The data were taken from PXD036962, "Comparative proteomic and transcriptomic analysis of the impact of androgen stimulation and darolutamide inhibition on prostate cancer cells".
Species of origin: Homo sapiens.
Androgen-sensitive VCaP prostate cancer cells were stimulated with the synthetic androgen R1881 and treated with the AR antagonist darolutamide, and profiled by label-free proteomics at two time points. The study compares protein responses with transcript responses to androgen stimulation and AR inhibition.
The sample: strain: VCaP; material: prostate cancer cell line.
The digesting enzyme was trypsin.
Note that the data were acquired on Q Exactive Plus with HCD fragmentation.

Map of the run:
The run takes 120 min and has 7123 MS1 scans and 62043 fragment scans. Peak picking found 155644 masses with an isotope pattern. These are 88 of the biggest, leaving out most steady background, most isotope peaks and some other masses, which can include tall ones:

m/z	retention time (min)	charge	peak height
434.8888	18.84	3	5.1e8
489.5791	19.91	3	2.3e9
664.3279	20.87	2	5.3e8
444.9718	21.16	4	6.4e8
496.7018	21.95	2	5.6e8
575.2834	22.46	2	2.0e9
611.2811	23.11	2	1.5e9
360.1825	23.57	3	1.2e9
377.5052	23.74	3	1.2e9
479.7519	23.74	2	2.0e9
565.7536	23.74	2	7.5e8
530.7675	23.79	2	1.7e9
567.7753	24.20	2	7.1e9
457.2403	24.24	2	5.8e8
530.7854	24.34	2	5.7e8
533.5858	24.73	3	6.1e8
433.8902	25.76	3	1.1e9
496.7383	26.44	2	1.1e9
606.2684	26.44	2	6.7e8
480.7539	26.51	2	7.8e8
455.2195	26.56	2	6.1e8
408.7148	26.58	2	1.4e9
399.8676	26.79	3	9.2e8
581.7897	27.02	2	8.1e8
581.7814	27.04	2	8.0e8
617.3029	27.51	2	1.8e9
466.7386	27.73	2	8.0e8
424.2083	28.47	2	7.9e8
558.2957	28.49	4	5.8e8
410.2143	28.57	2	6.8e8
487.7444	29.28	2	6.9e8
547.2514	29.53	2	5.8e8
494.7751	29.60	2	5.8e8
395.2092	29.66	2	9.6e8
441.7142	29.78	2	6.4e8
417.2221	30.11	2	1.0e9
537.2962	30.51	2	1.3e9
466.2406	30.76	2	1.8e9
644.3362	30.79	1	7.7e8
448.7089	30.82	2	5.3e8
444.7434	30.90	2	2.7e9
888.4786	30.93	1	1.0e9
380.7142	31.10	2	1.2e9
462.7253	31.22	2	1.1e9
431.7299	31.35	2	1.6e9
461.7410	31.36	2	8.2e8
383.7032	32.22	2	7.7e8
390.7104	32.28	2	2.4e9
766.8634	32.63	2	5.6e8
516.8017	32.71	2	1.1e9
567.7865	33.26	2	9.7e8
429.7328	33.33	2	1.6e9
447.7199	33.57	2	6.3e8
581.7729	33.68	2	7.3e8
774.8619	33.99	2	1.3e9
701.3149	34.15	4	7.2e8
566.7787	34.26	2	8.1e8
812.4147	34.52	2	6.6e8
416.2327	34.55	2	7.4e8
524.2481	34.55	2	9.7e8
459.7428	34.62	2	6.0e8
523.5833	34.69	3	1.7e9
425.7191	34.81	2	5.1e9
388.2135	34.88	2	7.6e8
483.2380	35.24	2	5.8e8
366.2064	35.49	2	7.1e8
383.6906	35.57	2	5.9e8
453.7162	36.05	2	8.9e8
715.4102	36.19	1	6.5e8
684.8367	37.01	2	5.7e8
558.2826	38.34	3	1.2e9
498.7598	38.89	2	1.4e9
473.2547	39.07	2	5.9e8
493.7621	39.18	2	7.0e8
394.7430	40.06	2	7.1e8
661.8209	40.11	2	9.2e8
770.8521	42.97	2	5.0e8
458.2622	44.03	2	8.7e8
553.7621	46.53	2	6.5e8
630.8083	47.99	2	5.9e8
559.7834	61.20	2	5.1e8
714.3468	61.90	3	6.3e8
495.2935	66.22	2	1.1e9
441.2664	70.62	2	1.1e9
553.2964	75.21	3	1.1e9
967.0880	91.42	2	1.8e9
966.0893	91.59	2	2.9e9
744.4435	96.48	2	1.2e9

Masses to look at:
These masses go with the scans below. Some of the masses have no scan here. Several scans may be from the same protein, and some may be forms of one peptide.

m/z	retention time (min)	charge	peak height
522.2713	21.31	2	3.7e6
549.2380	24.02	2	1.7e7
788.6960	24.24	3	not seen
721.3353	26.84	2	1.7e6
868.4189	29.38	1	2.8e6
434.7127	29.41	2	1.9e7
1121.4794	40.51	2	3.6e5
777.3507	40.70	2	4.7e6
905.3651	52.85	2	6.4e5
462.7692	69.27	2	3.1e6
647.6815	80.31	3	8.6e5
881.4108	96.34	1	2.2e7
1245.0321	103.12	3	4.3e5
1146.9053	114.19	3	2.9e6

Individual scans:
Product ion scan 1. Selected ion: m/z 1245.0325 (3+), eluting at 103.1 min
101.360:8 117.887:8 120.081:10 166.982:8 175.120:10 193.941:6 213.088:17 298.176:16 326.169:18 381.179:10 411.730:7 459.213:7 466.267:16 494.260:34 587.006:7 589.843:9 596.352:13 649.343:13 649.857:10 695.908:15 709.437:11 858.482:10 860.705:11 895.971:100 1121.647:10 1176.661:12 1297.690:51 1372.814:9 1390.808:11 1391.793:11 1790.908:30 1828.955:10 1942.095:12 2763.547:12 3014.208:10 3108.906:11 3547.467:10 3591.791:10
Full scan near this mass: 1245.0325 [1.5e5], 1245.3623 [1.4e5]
Top hit: VLFHVLPLEAGLTPDILIPPEGIPGSAQQVIQVDR isolated at M+1
Confidence: tentative, 60%
Source protein: Mitogen-activated protein kinase kinase kinase kinase 2 (MAP4K2, Q12851), if the peptide is right
Fragment ions: 120.081 [Imm-F]; 175.120 [y1]; 213.088 [PD internal]; 326.169 [PDI internal]; 494.260 [PPEGI internal]; 596.352 [b5]; 649.343 [y12^2+]; 695.908 [b13^2+]; 709.437 [b6]; 858.482 [b16^2+]; 895.971 [y17^2+]; 1176.661 [b11]; 1297.690 [y12]; 1372.814 [b13-H2O]; 1390.808 [b13]; 1790.908 [y17]

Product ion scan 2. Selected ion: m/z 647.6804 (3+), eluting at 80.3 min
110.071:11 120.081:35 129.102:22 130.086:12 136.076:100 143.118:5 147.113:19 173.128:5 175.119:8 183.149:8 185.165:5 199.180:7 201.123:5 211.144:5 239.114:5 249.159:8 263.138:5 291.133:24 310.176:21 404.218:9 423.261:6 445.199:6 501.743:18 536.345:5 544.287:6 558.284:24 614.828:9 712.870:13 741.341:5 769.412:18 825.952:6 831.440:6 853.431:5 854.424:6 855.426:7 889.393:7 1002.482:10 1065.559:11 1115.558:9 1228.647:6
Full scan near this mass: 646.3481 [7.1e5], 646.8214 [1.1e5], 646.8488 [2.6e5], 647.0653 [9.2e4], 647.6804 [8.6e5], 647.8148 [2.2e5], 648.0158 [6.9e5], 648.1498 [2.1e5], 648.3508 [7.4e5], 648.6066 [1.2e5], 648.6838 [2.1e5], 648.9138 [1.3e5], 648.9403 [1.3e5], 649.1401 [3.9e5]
Top hit: [Formyl]-VYLLYRPGHYDILYK
Confidence: leaning, 80%
Source protein: Ubiquitin thioesterase OTUB1 (OTUB1, Q96FW1), if the peptide is right
Fragment ions: 110.071 [Imm-H]; 129.102 [y1-H2O]; 130.086 [y1-NH3]; 136.076 [Imm-Y]; 147.113 [y1]; 263.138 [a2]; 291.133 [b2]; 310.176 [y2]; 404.218 [b3]; 423.261 [y3]; 536.345 [y4]; 544.287 [y9-H2O^2+]; 712.870 [y11^2+]; 769.412 [y12^2+]; 825.952 [y13^2+]

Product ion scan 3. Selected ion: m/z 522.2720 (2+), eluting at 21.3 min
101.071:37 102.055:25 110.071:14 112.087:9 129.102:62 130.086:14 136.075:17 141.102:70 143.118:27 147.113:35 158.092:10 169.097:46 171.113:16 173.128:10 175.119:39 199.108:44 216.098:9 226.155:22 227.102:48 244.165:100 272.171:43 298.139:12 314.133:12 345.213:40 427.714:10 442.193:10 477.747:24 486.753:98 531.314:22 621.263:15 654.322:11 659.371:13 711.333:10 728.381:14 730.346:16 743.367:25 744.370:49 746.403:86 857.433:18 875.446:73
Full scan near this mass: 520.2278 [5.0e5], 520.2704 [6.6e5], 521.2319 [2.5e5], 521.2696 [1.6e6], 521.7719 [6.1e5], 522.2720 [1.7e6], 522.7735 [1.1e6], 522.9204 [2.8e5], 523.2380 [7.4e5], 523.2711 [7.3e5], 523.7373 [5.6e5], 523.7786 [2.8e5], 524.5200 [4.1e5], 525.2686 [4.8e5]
Top hit: APESQSVTPK
Confidence: confident, 99%
Source protein: Solute carrier family 41 member 3 (SLC41A3, Q96GZ6)
Fragment ions: 101.071 [Imm-Q]; 102.055 [Imm-E]; 129.102 [y1-H2O]; 130.086 [y1-NH3]; 141.102 [a2]; 147.113 [y1]; 169.097 [b2]; 171.113 [TP-CO internal]; 199.108 [TP internal]; 216.098 [SQ internal]; 226.155 [y2-H2O]; 227.102 [PE internal]; 244.165 [y2]; 298.139 [b3]; 314.133 [PES internal]; 345.213 [y3]; 442.193 [PESQ internal]; 477.747 [y9-H2O^2+]; 486.753 [y9^2+]; 531.314 [y5]; 659.371 [y6]; 746.403 [y7]; 857.433 [y8-H2O]; 875.446 [y8]

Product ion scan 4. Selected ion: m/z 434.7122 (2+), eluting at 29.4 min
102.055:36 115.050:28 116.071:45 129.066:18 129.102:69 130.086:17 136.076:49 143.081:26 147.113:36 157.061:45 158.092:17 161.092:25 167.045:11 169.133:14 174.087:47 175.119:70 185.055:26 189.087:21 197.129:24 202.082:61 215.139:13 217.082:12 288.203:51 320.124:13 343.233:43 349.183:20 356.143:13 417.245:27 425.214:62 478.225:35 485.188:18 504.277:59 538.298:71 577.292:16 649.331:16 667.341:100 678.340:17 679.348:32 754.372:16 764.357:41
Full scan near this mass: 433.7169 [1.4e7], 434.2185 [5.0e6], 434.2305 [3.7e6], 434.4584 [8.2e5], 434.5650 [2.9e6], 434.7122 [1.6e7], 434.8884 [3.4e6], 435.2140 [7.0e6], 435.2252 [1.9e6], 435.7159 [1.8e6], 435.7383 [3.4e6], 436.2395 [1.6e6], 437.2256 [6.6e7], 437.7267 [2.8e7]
Top hit: NSELSYR
Confidence: fairly confident, 95%
Source protein: Small G protein signaling modulator 3 (SGSM3, Q96HU1)
Fragment ions: 102.055 [Imm-E]; 136.076 [Imm-Y]; 158.092 [y1-NH3]; 174.087 [a2]; 175.119 [y1]; 185.055 [b2-NH3]; 202.082 [b2]; 425.214 [y3]; 538.298 [y4]; 649.331 [y5-H2O]; 667.341 [y5]; 754.372 [y6]

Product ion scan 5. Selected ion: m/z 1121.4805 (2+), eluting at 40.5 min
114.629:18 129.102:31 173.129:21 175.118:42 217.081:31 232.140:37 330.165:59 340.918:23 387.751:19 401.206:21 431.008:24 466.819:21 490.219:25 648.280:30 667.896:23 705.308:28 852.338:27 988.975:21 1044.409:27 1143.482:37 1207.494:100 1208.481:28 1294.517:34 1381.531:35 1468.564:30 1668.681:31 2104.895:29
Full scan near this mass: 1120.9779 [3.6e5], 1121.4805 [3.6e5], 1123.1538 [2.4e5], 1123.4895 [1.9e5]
Top hit: TDLAN[Deamidated]GSLSSSPEEM[Oxidation]SGAEEGR isolated at M+1
Confidence: fairly confident, 85%
Source protein: DDB1- and CUL4-associated factor 8 (DCAF8, Q5TAQ9)
Fragment ions: 175.118 [y1]; 217.081 [b2]; 232.140 [y2]; 330.165 [b3]; 401.206 [b4]; 490.219 [y4]; 705.308 [y7]; 852.338 [y8]; 1143.482 [y11-CH4SO]; 1207.494 [y11]; 1294.517 [y12]; 1381.531 [y13]; 1468.564 [y14]; 1668.681 [y16]

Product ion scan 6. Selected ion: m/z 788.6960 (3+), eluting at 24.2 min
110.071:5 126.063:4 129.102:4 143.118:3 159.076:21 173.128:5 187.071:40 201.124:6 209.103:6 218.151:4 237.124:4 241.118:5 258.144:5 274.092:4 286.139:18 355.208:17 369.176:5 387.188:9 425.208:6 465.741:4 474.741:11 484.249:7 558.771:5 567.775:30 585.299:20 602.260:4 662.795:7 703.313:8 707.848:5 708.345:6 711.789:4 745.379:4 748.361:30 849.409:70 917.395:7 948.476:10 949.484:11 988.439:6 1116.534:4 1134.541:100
Top hit: no confident match

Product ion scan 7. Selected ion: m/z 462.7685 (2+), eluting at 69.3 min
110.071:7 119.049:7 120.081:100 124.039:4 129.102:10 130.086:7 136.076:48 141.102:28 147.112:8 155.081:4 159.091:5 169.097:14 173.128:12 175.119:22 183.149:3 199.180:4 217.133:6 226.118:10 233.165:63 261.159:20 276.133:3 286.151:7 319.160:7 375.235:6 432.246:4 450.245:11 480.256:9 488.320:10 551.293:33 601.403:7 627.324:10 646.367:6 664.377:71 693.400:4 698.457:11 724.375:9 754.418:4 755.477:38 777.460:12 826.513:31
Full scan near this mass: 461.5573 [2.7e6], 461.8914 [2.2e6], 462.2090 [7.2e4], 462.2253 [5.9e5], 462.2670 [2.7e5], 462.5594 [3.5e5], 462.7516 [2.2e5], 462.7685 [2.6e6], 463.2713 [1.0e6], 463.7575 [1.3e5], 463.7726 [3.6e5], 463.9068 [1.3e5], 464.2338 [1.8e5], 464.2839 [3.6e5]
Top hit: FLLTFQR
Confidence: confident, 99%
Source protein: Adenylate cyclase type 6 (ADCY6, O43306)
Fragment ions: 120.081 [Imm-F]; 175.119 [y1]; 233.165 [a2]; 261.159 [b2]; 276.133 [FQ internal]; 286.151 [y2-NH3]; 450.245 [y3]; 551.293 [y4]; 646.367 [y5-H2O]; 664.377 [y5]; 777.460 [y6]

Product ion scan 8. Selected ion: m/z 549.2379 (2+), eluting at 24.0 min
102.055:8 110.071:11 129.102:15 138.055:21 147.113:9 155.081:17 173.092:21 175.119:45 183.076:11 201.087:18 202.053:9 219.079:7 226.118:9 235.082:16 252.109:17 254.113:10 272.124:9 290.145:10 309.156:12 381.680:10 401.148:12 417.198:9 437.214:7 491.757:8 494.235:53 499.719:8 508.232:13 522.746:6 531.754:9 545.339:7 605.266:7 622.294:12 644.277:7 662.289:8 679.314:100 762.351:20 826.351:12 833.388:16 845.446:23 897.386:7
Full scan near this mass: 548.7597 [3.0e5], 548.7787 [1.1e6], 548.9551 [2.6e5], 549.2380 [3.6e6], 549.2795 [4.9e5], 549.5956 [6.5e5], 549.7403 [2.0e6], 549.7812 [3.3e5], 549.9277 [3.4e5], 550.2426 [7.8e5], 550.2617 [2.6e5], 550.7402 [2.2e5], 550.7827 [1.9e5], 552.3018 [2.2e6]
Top hit: EAAM[Oxidation]GQGFDR
Confidence: confident, 99%
Source protein: Carnitine O-palmitoyltransferase 2, mitochondrial (CPT2, P23786)
Fragment ions: 102.055 [a1]; 173.092 [a2]; 175.119 [y1]; 183.076 [b2-H2O]; 201.087 [b2]; 219.079 [AM[Oxidation] internal]; 254.113 [b3-H2O]; 272.124 [b3]; 290.145 [y2]; 401.148 [b4-H2O]; 437.214 [y3]; 494.235 [y4]; 605.266 [y5-NH3]; 622.294 [y5]; 662.289 [y6-NH3]; 679.314 [y6]; 762.351 [y7-CH4SO]; 826.351 [y7]; 833.388 [y8-CH4SO]; 897.386 [y8]

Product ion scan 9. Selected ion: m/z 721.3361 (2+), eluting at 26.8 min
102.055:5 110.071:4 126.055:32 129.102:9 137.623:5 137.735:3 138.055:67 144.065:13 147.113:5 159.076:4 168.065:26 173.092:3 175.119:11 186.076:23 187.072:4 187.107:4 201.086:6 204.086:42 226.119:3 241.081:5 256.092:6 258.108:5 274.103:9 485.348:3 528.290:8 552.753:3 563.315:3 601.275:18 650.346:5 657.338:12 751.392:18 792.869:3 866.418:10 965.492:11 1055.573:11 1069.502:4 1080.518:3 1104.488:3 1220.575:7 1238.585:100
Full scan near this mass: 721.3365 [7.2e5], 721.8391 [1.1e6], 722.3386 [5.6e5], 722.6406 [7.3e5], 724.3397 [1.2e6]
Top hit: ASDVDTSSSTLR, carrying O-linked sugar of composition HexNAc1 (+203.079 Da) at an undetermined site
Confidence: fairly confident, 90%
Source protein: Msx2-interacting protein (SPEN, Q96T58)
Fragment ions: 138.055 [oxonium HexNAc fragment]; 144.065 [oxonium HexNAc fragment]; 159.076 [b2]; 168.065 [oxonium HexNAc-2H2O]; 175.119 [y1]; 186.076 [oxonium HexNAc-H2O]; 204.086 [oxonium HexNAc]; 256.092 [b3-H2O]; 274.103 [b3]; 563.315 [y5]; 650.346 [y6]; 751.392 [y7]; 866.418 [y8]; 965.492 [y9]; 1080.518 [y10]; 1238.585 [Y0]

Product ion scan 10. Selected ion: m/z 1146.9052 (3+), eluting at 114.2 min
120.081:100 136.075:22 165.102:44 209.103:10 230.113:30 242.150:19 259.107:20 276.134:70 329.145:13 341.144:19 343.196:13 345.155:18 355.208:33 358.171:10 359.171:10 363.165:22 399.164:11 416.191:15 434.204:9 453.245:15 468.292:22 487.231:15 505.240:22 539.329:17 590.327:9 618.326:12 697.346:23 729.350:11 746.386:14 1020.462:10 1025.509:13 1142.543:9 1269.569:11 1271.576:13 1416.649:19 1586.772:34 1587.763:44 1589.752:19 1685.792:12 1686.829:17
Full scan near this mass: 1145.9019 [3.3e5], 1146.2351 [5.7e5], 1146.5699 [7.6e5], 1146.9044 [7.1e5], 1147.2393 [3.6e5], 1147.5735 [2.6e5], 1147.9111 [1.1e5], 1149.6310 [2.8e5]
Top hit: FQSAAIGALQEASEAYLVGLFEDTNLC[Carbamidomethyl]AIHAK isolated at M+1
Confidence: doubtful, 30%
Alternative assignments: FQSAAIGALQEASEAYLVGLFEDTN[Deamidated]LC[Carbamidomethyl]AIHAK - doubtful, 25%
The extra dalton could be deamidation or an isotope peak.
Source protein: Histone H3.3 (H3-3A, P84243), if the peptide is right
Fragment ions for the first candidate: 120.081 [Imm-F]; 136.075 [Imm-Y]; 209.103 [HA internal]; 230.113 [SAA internal]; 242.150 [LQ internal]; 259.107 [b2-NH3]; 276.134 [b2]; 329.145 [QEA internal]; 343.196 [SAAI internal]; 345.155 [b3-H2O]; 355.208 [y3]; 358.171 [QSAA internal]; 363.165 [b3]; 416.191 [b4-H2O]; 434.204 [b4]; 468.292 [y4]; 487.231 [b5-H2O]; 505.240 [b5]; 539.329 [y5]; 590.327 [a6]; 618.326 [b6]; 729.350 [b8-NH3]; 746.386 [b8]

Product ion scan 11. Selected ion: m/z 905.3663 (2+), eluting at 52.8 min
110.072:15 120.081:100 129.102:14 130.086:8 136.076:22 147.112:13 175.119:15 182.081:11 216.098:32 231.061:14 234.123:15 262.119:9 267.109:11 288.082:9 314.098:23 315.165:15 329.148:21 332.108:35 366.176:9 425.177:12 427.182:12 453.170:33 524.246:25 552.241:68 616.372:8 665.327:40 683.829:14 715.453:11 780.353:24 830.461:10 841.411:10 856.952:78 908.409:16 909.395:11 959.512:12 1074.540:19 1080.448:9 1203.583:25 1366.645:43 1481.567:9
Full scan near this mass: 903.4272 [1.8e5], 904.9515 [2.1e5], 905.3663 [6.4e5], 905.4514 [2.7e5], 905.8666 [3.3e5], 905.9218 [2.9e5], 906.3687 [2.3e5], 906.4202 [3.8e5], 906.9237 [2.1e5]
Top hit: ADEHVIDQGDDGDNFY
Confidence: confident, 99%
Source protein: cAMP-dependent protein kinase type II-alpha regulatory subunit (PRKAR2A, P13861)
Fragment ions: 110.072 [Imm-H]; 120.081 [Imm-F]; 136.076 [Imm-Y]; 182.081 [y1]; 231.061 [DD internal]; 234.123 [NF-CO internal]; 262.119 [NF internal]; 267.109 [EH internal]; 288.082 [GDD internal]; 329.148 [y2]; 366.176 [EHV internal]; 425.177 [a4]; 453.170 [b4]; 524.246 [a5]; 552.241 [b5]; 665.327 [b6]; 780.353 [b7]; 908.409 [b8]; 1080.448 [b10]; 1481.567 [b14]

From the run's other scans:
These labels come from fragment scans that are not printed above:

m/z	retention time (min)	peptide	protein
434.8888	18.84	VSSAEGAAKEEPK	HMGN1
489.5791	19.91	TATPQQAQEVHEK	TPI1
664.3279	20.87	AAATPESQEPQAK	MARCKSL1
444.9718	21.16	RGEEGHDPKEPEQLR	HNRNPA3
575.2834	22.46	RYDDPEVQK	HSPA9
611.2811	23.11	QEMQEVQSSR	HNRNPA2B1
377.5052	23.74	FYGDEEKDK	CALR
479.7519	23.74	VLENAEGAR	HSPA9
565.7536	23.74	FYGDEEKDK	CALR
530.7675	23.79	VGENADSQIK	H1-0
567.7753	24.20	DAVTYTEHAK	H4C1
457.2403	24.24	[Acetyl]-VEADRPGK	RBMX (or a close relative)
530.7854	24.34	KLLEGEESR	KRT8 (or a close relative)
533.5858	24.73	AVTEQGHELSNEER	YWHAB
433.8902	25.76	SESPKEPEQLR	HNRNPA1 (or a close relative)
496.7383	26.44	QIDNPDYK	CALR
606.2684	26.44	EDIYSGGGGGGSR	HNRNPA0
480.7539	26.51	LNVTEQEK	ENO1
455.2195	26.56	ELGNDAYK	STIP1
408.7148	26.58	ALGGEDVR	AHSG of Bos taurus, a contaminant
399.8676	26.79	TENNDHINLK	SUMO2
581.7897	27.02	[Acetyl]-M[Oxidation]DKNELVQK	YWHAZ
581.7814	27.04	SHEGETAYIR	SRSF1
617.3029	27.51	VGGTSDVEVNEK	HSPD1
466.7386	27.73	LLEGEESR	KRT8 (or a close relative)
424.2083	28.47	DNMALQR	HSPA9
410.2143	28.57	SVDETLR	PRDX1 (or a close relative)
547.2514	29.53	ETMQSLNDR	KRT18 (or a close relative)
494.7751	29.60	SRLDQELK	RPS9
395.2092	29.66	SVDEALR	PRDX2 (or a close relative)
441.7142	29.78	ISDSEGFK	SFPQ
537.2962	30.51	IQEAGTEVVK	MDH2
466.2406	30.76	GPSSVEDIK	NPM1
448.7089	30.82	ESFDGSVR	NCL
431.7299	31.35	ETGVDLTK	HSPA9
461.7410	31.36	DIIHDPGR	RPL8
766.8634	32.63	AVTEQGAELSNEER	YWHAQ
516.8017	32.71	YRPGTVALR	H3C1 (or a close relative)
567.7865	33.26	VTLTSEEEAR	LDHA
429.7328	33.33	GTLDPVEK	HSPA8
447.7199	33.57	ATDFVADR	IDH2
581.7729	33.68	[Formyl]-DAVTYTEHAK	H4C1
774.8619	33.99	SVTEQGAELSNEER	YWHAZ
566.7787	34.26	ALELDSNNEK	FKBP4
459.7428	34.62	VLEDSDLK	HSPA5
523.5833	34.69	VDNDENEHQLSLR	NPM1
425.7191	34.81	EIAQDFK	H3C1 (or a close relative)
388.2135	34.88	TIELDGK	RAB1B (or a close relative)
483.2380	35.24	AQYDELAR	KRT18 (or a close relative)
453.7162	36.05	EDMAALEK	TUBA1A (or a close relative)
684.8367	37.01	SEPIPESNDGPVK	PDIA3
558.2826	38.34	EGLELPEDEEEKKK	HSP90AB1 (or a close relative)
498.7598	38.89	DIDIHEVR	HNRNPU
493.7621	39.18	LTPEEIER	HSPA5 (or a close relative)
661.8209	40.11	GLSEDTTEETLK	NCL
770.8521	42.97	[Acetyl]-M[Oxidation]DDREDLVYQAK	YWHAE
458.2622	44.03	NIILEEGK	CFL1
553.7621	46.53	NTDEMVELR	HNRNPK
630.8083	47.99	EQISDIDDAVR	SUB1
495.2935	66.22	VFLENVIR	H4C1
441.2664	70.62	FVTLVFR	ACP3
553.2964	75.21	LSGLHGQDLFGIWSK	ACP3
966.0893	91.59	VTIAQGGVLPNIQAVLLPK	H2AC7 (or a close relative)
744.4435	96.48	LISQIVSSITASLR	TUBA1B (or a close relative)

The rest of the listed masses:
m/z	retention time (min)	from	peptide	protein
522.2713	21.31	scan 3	APESQSVTPK	SLC41A3
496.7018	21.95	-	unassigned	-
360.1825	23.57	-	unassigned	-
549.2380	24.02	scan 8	EAAM[Oxidation]GQGFDR	CPT2
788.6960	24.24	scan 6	unassigned	-
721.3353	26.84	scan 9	ASDVDTSSSTLR plus O-linked sugar of composition HexNAc1 (+203.079 Da), site not determined	SPEN
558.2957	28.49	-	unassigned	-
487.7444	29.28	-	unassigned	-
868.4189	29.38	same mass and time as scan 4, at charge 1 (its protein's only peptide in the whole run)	NSELSYR	SGSM3 (rests on one peptide)
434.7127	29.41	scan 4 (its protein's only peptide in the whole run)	NSELSYR	SGSM3 (rests on one peptide)
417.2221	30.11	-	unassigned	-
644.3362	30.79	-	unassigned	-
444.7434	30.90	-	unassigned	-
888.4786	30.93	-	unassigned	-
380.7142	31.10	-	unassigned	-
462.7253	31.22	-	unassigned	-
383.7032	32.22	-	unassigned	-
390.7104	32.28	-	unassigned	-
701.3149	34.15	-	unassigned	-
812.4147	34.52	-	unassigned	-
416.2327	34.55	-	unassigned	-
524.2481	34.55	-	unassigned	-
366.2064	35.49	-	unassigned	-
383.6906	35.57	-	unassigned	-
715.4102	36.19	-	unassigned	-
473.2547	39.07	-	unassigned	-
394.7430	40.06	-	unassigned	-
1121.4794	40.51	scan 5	TDLAN[Deamidated]GSLSSSPEEM[Oxidation]SGAEEGR isolated at M+1	DCAF8
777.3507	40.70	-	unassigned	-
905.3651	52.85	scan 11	ADEHVIDQGDDGDNFY	PRKAR2A
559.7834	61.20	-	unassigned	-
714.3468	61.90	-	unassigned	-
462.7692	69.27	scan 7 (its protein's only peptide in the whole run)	FLLTFQR	ADCY6 (rests on one peptide)
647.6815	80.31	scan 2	[Formyl]-VYLLYRPGHYDILYK (uncertain)	OTUB1, if the peptide is right
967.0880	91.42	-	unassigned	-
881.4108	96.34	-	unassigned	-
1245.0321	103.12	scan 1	VLFHVLPLEAGLTPDILIPPEGIPGSAQQVIQVDR isolated at M+1 (uncertain)	MAP4K2, if the peptide is right
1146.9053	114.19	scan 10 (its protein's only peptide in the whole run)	FQSAAIGALQEASEAYLVGLFEDTNLC[Carbamidomethyl]AIHAK isolated at M+1 (only a guess)	H3-3A, if the peptide is right (rests on one peptide)